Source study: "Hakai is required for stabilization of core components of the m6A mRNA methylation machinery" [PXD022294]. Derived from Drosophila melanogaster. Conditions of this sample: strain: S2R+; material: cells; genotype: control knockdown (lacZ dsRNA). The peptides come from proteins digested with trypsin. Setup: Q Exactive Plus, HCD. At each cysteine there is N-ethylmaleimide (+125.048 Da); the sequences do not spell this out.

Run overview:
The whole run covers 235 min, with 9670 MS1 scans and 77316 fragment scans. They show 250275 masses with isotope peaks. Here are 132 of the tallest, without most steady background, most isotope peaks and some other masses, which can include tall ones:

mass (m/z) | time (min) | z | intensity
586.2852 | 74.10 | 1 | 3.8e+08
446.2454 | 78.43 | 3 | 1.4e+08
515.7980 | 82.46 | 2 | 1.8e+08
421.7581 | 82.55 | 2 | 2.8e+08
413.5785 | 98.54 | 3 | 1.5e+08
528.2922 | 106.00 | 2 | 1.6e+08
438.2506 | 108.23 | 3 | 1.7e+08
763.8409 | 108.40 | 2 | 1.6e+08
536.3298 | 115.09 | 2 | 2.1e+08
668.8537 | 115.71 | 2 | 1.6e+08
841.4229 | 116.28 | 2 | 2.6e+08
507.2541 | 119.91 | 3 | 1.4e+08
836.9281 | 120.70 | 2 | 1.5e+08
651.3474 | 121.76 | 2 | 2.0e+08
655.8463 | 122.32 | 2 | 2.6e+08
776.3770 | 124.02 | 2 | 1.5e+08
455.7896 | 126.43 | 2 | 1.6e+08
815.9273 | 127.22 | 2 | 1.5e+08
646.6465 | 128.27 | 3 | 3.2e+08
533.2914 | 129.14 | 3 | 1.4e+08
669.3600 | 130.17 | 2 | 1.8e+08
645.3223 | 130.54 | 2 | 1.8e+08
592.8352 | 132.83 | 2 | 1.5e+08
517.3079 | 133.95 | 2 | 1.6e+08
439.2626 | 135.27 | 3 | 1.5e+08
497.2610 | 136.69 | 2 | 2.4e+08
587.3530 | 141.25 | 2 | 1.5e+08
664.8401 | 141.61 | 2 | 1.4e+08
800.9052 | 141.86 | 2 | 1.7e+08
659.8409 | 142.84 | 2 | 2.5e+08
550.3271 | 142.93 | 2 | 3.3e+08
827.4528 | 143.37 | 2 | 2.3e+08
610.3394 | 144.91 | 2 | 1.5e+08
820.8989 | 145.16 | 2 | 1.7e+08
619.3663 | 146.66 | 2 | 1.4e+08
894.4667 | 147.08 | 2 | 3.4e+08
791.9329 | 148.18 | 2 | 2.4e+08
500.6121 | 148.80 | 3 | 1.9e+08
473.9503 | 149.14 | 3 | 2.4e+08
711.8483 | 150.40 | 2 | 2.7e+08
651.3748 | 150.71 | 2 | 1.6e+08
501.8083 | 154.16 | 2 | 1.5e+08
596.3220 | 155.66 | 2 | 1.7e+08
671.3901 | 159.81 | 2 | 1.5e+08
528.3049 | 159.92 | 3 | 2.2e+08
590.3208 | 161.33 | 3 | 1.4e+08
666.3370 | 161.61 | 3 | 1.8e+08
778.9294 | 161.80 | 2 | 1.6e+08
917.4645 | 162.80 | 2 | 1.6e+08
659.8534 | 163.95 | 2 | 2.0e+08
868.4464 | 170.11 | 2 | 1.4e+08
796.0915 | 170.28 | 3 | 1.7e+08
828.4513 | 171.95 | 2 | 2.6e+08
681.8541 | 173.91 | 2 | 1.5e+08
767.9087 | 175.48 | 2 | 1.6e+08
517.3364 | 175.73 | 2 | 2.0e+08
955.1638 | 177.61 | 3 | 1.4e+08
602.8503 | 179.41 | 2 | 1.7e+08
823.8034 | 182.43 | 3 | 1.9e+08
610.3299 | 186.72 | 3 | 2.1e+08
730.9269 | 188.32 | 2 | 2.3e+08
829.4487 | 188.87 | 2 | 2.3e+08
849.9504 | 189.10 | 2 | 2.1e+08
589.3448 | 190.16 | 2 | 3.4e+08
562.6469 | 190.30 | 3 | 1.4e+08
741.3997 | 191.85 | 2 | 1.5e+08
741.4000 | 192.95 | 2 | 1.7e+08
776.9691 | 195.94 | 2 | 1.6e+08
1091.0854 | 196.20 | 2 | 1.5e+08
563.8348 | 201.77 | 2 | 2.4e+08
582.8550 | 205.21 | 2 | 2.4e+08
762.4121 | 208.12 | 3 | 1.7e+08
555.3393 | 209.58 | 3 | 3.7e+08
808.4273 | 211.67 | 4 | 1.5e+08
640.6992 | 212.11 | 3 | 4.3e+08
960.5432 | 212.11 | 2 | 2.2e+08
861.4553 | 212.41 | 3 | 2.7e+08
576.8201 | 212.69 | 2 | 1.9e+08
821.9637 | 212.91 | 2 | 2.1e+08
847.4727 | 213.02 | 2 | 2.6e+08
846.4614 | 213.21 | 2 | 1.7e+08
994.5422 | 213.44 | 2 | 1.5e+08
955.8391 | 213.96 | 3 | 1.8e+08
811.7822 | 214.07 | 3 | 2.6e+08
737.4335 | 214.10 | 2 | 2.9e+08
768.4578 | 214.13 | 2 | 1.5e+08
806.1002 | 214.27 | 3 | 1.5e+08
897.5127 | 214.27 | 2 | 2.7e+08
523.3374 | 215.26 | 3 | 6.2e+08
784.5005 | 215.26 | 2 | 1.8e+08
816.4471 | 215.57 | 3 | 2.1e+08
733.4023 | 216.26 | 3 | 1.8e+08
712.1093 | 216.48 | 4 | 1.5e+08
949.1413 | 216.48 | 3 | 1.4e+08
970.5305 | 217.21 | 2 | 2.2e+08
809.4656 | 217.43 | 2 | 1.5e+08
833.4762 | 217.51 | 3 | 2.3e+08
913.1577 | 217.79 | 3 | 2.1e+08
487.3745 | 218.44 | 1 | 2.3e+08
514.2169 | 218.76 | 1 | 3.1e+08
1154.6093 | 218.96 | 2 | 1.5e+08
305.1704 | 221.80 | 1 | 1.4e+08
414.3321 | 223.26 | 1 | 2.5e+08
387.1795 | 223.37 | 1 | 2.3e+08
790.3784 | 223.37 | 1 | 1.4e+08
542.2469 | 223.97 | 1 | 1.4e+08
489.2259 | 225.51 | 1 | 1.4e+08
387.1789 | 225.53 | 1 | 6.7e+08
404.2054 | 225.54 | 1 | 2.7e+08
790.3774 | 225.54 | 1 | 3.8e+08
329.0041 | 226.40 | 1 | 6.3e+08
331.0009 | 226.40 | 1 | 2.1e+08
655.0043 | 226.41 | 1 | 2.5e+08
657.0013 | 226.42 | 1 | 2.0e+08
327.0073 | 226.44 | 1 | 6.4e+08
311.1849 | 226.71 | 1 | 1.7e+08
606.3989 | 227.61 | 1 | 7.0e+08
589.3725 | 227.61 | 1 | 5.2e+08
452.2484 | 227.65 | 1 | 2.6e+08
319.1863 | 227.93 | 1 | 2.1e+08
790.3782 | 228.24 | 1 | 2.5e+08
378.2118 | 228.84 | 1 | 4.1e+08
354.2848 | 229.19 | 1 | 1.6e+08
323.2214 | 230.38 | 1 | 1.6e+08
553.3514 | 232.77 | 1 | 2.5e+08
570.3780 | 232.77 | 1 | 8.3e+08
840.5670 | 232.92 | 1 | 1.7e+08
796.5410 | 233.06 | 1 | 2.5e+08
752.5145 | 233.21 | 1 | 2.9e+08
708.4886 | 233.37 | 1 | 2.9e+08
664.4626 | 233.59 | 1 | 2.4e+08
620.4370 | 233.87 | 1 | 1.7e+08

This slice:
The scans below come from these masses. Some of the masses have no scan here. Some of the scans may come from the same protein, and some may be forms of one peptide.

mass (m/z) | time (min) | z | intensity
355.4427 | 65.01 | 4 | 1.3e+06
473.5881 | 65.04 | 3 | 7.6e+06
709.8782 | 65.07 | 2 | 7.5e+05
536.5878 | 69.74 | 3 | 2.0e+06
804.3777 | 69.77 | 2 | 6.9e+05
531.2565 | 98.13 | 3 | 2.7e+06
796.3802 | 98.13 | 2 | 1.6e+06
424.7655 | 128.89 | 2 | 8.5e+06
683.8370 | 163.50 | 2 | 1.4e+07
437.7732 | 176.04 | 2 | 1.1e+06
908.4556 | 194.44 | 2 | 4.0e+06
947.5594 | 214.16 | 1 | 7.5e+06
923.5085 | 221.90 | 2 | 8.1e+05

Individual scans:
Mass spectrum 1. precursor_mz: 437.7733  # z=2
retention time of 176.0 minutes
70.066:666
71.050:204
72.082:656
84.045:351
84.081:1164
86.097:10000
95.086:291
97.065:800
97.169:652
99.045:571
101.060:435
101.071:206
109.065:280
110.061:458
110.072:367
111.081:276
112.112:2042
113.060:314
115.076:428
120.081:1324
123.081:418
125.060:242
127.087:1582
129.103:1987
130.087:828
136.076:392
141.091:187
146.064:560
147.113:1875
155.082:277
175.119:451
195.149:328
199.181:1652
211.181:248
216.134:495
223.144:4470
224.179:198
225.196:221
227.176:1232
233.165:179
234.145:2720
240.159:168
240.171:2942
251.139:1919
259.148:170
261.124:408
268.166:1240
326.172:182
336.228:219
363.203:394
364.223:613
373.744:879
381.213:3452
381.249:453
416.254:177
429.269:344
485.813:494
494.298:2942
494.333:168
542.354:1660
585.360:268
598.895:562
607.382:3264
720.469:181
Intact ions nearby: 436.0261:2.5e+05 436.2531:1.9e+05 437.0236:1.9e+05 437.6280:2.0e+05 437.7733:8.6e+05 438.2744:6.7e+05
Putative IDs:
1. (+26)-QLLIFSK - 0.90
Protein: Protein MON2 homolog (mon2, Q9VLT1)
Peak assignments: 147.113 (y1), 234.145 (y2), 381.213 (y3), 494.298 (y4), 607.382 (y5), 720.469 (y6), 155.082 (b1), 268.166 (b2), 381.249 (b3), 494.333 (b4), 129.103 (y1-H2O), 130.087 (y1-NH3), 216.134 (y2-H2O), 363.203 (y3-H2O), 251.139 (b2-NH3), 364.223 (b3-NH3), 127.087 (a1), 240.171 (a2), 199.181 (LL-CO internal), 227.176 (LL internal), 84.045 (immonium Q-NH3), 84.081 (immonium K-NH3), 86.097 (immonium L/I), 101.071 (immonium Q), 120.081 (immonium F)

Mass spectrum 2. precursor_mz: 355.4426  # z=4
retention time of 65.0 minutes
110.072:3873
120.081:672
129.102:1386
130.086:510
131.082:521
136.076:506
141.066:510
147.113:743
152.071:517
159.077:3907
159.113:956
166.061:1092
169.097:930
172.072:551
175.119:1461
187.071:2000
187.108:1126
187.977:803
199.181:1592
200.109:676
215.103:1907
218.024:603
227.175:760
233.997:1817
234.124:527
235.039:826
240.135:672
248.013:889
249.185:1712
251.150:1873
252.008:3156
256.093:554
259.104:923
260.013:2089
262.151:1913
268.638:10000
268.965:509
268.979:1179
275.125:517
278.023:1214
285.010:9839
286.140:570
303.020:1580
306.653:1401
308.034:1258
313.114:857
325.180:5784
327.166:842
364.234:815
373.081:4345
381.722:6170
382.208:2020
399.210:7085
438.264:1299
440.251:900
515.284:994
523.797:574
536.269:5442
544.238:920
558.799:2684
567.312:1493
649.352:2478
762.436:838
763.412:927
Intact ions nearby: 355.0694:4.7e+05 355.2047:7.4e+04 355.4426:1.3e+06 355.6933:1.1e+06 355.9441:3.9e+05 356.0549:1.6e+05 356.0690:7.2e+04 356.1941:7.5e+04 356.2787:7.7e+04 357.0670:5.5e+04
Putative IDs:
1. VDASGNILIHHSR - 0.99
Protein: Protein MON2 homolog (mon2, Q9VLT1)
Peak assignments: 175.119 (y1), 262.151 (y2), 399.210 (y3), 200.109 (y3²⁺), 536.269 (y4), 268.638 (y4²⁺), 649.352 (y5), 325.180 (y5²⁺), 762.436 (y6), 381.722 (y6²⁺), 438.264 (y7²⁺), 523.797 (y9²⁺), 567.312 (y10²⁺), 215.103 (b2), 286.140 (b3), 544.238 (b6), 515.284 (y9-NH3²⁺), 558.799 (y10-NH3²⁺), 187.108 (a2), 131.082 (AS-CO internal), 141.066 (AS-H2O internal), 159.077 (AS internal), 172.072 (GN internal), 187.071 (DA internal), 199.181 (IL-CO internal), 227.175 (IL internal), 251.150 (IH internal), 259.104 (SGN internal), 275.125 (HH internal), 364.234 (LIH internal), 110.072 (immonium H)

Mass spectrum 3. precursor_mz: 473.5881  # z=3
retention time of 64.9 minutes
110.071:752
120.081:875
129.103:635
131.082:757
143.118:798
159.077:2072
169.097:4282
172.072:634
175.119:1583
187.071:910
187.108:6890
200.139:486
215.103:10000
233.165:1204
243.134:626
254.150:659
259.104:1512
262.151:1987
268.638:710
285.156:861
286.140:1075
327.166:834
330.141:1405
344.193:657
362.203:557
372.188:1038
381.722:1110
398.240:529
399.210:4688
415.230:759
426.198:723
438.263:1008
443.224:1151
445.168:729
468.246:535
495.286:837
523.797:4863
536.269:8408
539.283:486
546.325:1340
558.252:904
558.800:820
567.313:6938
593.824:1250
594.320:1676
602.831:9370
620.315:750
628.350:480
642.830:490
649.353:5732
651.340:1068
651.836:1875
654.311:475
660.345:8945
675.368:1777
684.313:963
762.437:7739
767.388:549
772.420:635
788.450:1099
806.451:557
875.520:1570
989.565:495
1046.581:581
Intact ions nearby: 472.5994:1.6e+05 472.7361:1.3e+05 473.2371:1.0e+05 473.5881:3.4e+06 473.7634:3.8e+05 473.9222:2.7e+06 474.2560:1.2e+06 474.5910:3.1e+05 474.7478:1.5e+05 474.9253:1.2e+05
The same neutral mass as scan 2, in a different charge state and at about the same time. Shared peaks include scan 2's y4, y4²⁺, y5, y6, y6²⁺, y7²⁺, y9²⁺ and y10²⁺.
Putative IDs:
1. VDASGNILIHHSR - 0.99
Protein: Protein MON2 homolog (mon2, Q9VLT1)
Peak assignments: 175.119 (y1), 262.151 (y2), 399.210 (y3), 536.269 (y4), 268.638 (y4²⁺), 649.353 (y5), 762.437 (y6), 381.722 (y6²⁺), 875.520 (y7), 438.263 (y7²⁺), 989.565 (y8), 495.286 (y8²⁺), 1046.581 (y9), 523.797 (y9²⁺), 567.313 (y10²⁺), 602.831 (y11²⁺), 660.345 (y12²⁺), 215.103 (b2), 286.140 (b3), 558.800 (y10-NH3²⁺), 593.824 (y11-H2O²⁺), 594.320 (y11-NH3²⁺), 651.340 (y12-H2O²⁺), 651.836 (y12-NH3²⁺), 187.108 (a2), 131.082 (AS-CO internal), 159.077 (AS internal), 172.072 (GN internal), 187.071 (DA internal), 259.104 (SGN internal), 285.156 (GNI internal), 330.141 (ASGN internal), 372.188 (SGNI internal), 398.240 (GNIL internal), 110.071 (immonium H)

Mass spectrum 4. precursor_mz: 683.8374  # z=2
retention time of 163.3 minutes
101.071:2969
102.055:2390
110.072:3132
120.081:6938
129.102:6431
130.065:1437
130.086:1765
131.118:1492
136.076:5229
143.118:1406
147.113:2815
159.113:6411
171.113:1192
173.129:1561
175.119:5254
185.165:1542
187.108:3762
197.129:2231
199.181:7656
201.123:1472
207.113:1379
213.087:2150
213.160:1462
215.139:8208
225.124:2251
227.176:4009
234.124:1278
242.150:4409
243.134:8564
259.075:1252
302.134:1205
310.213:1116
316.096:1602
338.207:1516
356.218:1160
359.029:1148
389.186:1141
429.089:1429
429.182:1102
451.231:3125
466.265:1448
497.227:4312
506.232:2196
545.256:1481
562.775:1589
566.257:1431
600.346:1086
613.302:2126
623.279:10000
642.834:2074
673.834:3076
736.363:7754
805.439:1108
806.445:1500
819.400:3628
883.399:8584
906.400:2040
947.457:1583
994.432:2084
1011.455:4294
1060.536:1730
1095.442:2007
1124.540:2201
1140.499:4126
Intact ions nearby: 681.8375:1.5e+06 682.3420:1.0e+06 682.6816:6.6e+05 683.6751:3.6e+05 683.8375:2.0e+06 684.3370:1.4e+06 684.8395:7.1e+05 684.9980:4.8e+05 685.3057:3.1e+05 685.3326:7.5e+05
Putative IDs:
1. ELLQM(ox)LGDFER - 0.99
Protein: Protein MON2 homolog (mon2, Q9VLT1)
Peak assignments: 175.119 (y1), 451.231 (y3), 566.257 (y4), 623.279 (y5), 736.363 (y6), 883.399 (y7), 1011.455 (y8), 506.232 (y8²⁺), 1124.540 (y9), 562.775 (y9²⁺), 243.134 (b2), 356.218 (b3), 819.400 (y7-CH4SO), 947.457 (y8-CH4SO), 994.432 (y8-NH3), 497.227 (y8-H2O²⁺), 1060.536 (y9-CH4SO), 225.124 (b2-H2O), 338.207 (b3-H2O), 466.265 (b4-H2O), 613.302 (b5-H2O), 102.055 (a1), 215.139 (a2), 143.118 (LG-CO internal), 171.113 (LG internal), 199.181 (LL-CO internal), 227.176 (LL internal), 242.150 (LQ internal), 389.186 (LQM(ox) internal), 101.071 (immonium Q), 120.081 (immonium F)

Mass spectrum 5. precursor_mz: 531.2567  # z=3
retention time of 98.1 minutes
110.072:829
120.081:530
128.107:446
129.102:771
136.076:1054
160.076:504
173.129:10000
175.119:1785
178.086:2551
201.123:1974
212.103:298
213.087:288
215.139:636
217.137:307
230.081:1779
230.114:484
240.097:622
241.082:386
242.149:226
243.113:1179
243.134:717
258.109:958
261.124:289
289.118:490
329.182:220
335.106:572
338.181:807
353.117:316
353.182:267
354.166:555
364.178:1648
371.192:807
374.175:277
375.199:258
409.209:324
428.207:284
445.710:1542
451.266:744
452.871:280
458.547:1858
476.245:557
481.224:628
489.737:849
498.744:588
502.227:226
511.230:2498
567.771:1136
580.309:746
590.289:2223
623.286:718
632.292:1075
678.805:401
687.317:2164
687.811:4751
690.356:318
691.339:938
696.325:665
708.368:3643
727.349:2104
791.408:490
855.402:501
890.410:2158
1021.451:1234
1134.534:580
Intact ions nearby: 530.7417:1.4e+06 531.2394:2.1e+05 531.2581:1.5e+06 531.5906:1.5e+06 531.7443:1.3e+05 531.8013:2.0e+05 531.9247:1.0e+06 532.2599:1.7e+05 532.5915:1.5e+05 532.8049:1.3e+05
Putative IDs:
1. SLQEIMYHNTAER - 0.99
Protein: Protein MON2 homolog (mon2, Q9VLT1)
Peak assignments: 175.119 (y1), 375.199 (y3), 476.245 (y4), 590.289 (y5), 727.349 (y6), 364.178 (y6²⁺), 890.410 (y7), 445.710 (y7²⁺), 1021.451 (y8), 511.230 (y8²⁺), 1134.534 (y9), 567.771 (y9²⁺), 632.292 (y10²⁺), 696.325 (y11²⁺), 201.123 (b2), 329.182 (b3), 230.114 (y4-NH3²⁺), 502.227 (y8-H2O²⁺), 623.286 (y10-H2O²⁺), 687.317 (y11-H2O²⁺), 687.811 (y11-NH3²⁺), 173.129 (a2), 215.139 (EI-CO internal), 240.097 (QE-H2O internal), 242.149 (LQ internal), 243.134 (EI internal), 258.109 (QE internal), 353.182 (LQE-H2O internal), 371.192 (LQE internal), 374.175 (EIM internal), 110.072 (immonium H), 136.076 (immonium Y)

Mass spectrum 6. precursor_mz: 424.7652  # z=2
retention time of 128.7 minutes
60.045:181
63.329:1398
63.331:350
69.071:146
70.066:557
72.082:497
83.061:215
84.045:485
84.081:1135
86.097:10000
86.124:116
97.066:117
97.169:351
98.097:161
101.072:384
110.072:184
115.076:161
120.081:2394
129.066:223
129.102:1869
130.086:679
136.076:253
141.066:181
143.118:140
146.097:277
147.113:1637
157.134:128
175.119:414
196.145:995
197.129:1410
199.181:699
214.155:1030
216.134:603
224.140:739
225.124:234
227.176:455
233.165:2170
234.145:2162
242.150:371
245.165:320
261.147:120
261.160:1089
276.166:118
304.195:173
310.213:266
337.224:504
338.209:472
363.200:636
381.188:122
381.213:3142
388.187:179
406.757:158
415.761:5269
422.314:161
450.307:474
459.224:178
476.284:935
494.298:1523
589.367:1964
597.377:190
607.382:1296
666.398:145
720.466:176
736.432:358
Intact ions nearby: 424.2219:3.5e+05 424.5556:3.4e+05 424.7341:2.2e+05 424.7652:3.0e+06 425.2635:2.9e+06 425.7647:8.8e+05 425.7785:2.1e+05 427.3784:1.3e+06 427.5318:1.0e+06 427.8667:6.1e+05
Against scan 1, the neutral mass is about 26.02 Da lighter. The peaks in common include that scan's y1, y2, y3, y4, y5 and y6. Moved by the same mass: scan 1's b2 to 242.150.
Putative IDs:
1. QLLIFSK - 0.99
Protein: Protein MON2 homolog (mon2, Q9VLT1)
Peak assignments: 147.113 (y1), 234.145 (y2), 381.213 (y3), 494.298 (y4), 607.382 (y5), 304.195 (y5²⁺), 720.466 (y6), 242.150 (b2), 129.102 (y1-H2O), 130.086 (y1-NH3), 216.134 (y2-H2O), 363.200 (y3-H2O), 476.284 (y4-H2O), 589.367 (y5-H2O), 224.140 (b2-H2O), 225.124 (b2-NH3), 337.224 (b3-H2O), 338.209 (b3-NH3), 450.307 (b4-H2O), 597.377 (b5-H2O), 101.072 (a1), 214.155 (a2), 415.761 (p-H2O²⁺), 199.181 (LL-CO internal), 227.176 (LL internal), 233.165 (IF-CO internal), 261.160 (IF internal), 60.045 (immonium S), 84.045 (immonium Q-NH3), 84.081 (immonium K-NH3), 86.097 (immonium L/I), 120.081 (immonium F)

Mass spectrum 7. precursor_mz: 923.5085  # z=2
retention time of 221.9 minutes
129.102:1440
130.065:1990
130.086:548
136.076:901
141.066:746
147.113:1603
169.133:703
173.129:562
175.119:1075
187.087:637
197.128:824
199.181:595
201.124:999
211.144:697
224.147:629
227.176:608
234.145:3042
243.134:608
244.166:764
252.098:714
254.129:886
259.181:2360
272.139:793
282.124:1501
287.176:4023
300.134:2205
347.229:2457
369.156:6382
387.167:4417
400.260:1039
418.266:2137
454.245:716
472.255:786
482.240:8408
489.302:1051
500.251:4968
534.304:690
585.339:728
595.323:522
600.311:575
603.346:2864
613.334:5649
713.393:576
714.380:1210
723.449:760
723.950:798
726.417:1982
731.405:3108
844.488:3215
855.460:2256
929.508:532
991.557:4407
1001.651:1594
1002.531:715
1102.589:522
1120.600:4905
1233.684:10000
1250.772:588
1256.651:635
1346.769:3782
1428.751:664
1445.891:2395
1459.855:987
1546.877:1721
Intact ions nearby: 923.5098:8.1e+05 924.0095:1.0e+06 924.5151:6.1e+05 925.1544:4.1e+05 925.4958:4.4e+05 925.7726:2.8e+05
Putative IDs:
1. (ac)-AWSLILEFIQNAALSK - 0.85
Protein: Protein MON2 homolog (mon2, Q9VLT1)
Peak assignments: 147.113 (y1), 234.145 (y2), 347.229 (y3), 418.266 (y4), 489.302 (y5), 603.346 (y6), 731.405 (y7), 844.488 (y8), 991.557 (y9), 1120.600 (y10), 1233.684 (y11), 1346.769 (y12), 1459.855 (y13), 1546.877 (y14), 300.134 (b2), 387.167 (b3), 500.251 (b4), 613.334 (b5), 726.417 (b6), 855.460 (b7), 1002.531 (b8), 1428.751 (b12), 129.102 (y1-H2O), 130.086 (y1-NH3), 400.260 (y4-H2O), 585.339 (y6-H2O), 713.393 (y7-H2O), 714.380 (y7-NH3), 1102.589 (y10-H2O), 282.124 (b2-H2O), 369.156 (b3-H2O), 482.240 (b4-H2O), 595.323 (b5-H2O), 272.139 (a2), 472.255 (a4), 173.129 (SL-CO internal), 199.181 (LI-CO internal), 201.124 (SL internal), 227.176 (LI internal), 243.134 (LE internal)

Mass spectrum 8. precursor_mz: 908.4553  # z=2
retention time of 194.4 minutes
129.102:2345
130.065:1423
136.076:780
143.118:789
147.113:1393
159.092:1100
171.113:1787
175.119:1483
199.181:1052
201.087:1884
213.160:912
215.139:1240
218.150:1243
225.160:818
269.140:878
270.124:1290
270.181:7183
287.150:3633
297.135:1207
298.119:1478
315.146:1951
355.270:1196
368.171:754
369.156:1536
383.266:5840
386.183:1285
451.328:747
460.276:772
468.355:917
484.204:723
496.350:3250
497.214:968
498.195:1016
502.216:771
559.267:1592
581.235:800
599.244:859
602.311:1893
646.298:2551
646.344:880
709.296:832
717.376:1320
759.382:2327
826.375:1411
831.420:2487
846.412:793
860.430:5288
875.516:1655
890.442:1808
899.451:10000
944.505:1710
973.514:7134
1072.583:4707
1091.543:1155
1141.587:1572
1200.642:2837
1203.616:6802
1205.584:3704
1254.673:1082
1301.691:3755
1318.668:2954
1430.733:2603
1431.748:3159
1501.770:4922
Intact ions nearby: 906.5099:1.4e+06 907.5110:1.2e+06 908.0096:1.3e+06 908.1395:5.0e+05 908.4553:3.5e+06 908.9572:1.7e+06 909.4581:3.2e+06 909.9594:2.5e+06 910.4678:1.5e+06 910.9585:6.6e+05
Putative IDs:
1. QWAETQVLTLSGVCR - 0.99
Protein: Protein MON2 homolog (mon2, Q9VLT1)
Peak assignments: 175.119 (y1), 559.267 (y4), 646.298 (y5), 759.382 (y6), 860.430 (y7), 973.514 (y8), 1072.583 (y9), 1200.642 (y10), 1301.691 (y11), 1430.733 (y12), 1501.770 (y13), 315.146 (b2), 386.183 (b3), 297.135 (b2-H2O), 298.119 (b2-NH3), 368.171 (b3-H2O), 369.156 (b3-NH3), 497.214 (b4-H2O), 498.195 (b4-NH3), 599.244 (b5-NH3), 826.375 (b7-NH3), 287.150 (a2), 899.451 (p-H2O²⁺), 201.087 (AE internal), 213.160 (VL internal), 215.139 (LT internal), 159.092 (immonium W), 1431.748 (y12 iso1)

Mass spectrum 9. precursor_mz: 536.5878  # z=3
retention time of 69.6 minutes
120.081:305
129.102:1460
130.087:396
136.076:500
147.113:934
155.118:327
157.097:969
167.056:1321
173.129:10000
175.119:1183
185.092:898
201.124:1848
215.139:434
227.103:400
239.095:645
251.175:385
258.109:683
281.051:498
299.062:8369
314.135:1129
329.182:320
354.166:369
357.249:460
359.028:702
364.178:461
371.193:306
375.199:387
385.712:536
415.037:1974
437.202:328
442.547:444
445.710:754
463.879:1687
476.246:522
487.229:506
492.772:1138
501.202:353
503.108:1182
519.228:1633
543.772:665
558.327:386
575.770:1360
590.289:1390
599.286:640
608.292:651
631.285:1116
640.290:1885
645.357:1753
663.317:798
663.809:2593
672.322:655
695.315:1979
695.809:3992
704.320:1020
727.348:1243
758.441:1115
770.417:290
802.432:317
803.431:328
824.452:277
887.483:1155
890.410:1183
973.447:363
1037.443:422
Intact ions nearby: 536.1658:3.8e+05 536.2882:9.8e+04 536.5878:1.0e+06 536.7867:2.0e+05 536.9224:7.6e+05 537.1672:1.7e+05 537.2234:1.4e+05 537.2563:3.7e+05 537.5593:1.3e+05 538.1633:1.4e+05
Compared with scan 5, the neutral mass is about 15.99 Da heavier. Recurring here: scan 5's y1, y3, y4, y5, y6, y6²⁺, y7 and y7²⁺. Shifted by that mass, divided by the ion's charge: scan 5's y8 to 1037.443, y8²⁺ to 519.228, y9²⁺ to 575.770, y10²⁺ to 640.290, y11²⁺ to 704.320.
Putative IDs:
1. SLQEIM(ox)YHNTAER - 0.99
Protein: Protein MON2 homolog (mon2, Q9VLT1)
Peak assignments: 175.119 (y1), 375.199 (y3), 476.246 (y4), 590.289 (y5), 727.348 (y6), 364.178 (y6²⁺), 890.410 (y7), 445.710 (y7²⁺), 1037.443 (y8), 519.228 (y8²⁺), 575.770 (y9²⁺), 640.290 (y10²⁺), 704.320 (y11²⁺), 201.124 (b2), 329.182 (b3), 973.447 (y8-CH4SO), 487.229 (y8-CH4SO²⁺), 543.772 (y9-CH4SO²⁺), 608.292 (y10-CH4SO²⁺), 631.285 (y10-H2O²⁺), 672.322 (y11-CH4SO²⁺), 695.315 (y11-H2O²⁺), 695.809 (y11-NH3²⁺), 173.129 (a2), 258.109 (QE internal), 371.193 (LQE internal), 136.076 (immonium Y)

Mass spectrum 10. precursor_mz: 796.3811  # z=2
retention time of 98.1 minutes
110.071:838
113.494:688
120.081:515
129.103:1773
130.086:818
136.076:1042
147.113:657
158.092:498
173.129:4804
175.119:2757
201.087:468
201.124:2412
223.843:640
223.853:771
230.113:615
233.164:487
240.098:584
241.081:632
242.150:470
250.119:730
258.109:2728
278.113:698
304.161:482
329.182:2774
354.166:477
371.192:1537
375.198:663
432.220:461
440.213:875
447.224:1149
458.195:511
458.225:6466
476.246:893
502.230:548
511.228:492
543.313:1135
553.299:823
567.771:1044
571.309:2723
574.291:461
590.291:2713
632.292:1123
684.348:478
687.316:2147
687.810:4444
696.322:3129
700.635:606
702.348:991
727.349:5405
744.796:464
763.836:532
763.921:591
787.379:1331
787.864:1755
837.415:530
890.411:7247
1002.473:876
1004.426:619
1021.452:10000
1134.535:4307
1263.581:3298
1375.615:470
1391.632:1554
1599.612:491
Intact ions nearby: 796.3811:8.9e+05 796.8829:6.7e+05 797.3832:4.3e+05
Same neutral mass as scan 5, at another charge and at about the same time. Recurring here: scan 5's y6, y7, y8, y8²⁺, y9, y9²⁺, y10²⁺ and y11²⁺.
Putative IDs:
1. SLQEIMYHNTAER - 0.99
Protein: Protein MON2 homolog (mon2, Q9VLT1)
Peak assignments: 175.119 (y1), 304.161 (y2), 375.198 (y3), 476.246 (y4), 590.291 (y5), 727.349 (y6), 890.411 (y7), 1021.452 (y8), 511.228 (y8²⁺), 1134.535 (y9), 567.771 (y9²⁺), 1263.581 (y10), 632.292 (y10²⁺), 1391.632 (y11), 696.322 (y11²⁺), 201.124 (b2), 329.182 (b3), 458.225 (b4), 571.309 (b5), 702.348 (b6), 1002.473 (b8), 158.092 (y1-NH3), 1004.426 (y8-NH3), 502.230 (y8-H2O²⁺), 687.316 (y11-H2O²⁺), 687.810 (y11-NH3²⁺), 440.213 (b4-H2O), 553.299 (b5-H2O), 173.129 (a2), 543.313 (a5), 787.379 (p-H2O²⁺), 787.864 (p-NH3²⁺), 201.087 (AE internal), 230.113 (QE-CO internal), 240.098 (QE-H2O internal), 242.150 (LQ internal), 258.109 (QE internal), 371.192 (LQE internal), 110.071 (immonium H), 136.076 (immonium Y)

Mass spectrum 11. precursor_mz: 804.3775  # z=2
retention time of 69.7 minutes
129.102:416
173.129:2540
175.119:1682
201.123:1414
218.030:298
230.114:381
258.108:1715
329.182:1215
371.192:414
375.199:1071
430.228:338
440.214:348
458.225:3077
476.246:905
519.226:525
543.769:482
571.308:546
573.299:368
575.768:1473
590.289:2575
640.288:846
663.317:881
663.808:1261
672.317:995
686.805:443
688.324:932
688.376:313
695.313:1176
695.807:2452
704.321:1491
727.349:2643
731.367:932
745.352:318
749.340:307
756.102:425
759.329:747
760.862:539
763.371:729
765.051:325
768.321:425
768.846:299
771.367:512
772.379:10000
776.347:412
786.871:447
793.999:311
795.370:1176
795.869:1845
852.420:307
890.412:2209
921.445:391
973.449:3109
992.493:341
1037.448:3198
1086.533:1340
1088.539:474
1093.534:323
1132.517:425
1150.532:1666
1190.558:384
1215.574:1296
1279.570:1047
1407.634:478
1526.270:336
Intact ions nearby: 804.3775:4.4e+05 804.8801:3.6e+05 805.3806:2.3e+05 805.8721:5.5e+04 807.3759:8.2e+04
Same neutral mass as scan 9, in a different charge state and at about the same time. Shared peaks include that scan's y5, y6, y7, y8, y8²⁺, y9²⁺, y10²⁺ and y11²⁺.
Putative IDs:
1. SLQEIM(ox)YHNTAER - 0.99
Protein: Protein MON2 homolog (mon2, Q9VLT1)
Peak assignments: 175.119 (y1), 375.199 (y3), 476.246 (y4), 590.289 (y5), 727.349 (y6), 890.412 (y7), 1037.448 (y8), 519.226 (y8²⁺), 1150.532 (y9), 575.768 (y9²⁺), 1279.570 (y10), 640.288 (y10²⁺), 1407.634 (y11), 704.321 (y11²⁺), 760.862 (y12²⁺), 201.123 (b2), 329.182 (b3), 458.225 (b4), 571.308 (b5), 1132.517 (b9), 973.449 (y8-CH4SO), 1086.533 (y9-CH4SO), 543.769 (y9-CH4SO²⁺), 1215.574 (y10-CH4SO), 672.317 (y11-CH4SO²⁺), 695.313 (y11-H2O²⁺), 695.807 (y11-NH3²⁺), 440.214 (b4-H2O), 173.129 (a2), 430.228 (a4), 772.379 (p-CH4SO²⁺), 795.370 (p-H2O²⁺), 795.869 (p-NH3²⁺), 230.114 (QE-CO internal), 258.108 (QE internal), 371.192 (LQE internal)

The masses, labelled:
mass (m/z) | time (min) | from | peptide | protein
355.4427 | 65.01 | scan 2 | VDASGNILIHHSR | mon2
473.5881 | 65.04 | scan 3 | VDASGNILIHHSR | mon2
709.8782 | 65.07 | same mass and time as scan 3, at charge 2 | VDASGNILIHHSR | mon2
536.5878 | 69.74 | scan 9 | SLQEIM(ox)YHNTAER | mon2
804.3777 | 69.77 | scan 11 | SLQEIM(ox)YHNTAER | mon2
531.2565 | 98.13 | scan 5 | SLQEIMYHNTAER | mon2
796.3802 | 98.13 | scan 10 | SLQEIMYHNTAER | mon2
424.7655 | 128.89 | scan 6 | QLLIFSK | mon2
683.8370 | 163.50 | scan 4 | ELLQM(ox)LGDFER | mon2
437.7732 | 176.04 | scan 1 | (+26)-QLLIFSK | mon2
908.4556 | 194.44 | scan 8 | QWAETQVLTLSGVCR | mon2
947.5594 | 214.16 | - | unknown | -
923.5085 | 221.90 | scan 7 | (ac)-AWSLILEFIQNAALSK | mon2

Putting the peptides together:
- Scans 1, 2, 3, 4, 5, 6, 7, 8, 9, 10 and 11: 6 peptides of Protein MON2 homolog (mon2, Q9VLT1). These scans cover residues 1060-1072, 1078-1092, 1099-1125, 1136-1148 and 1304-1310 of its 1684 residues.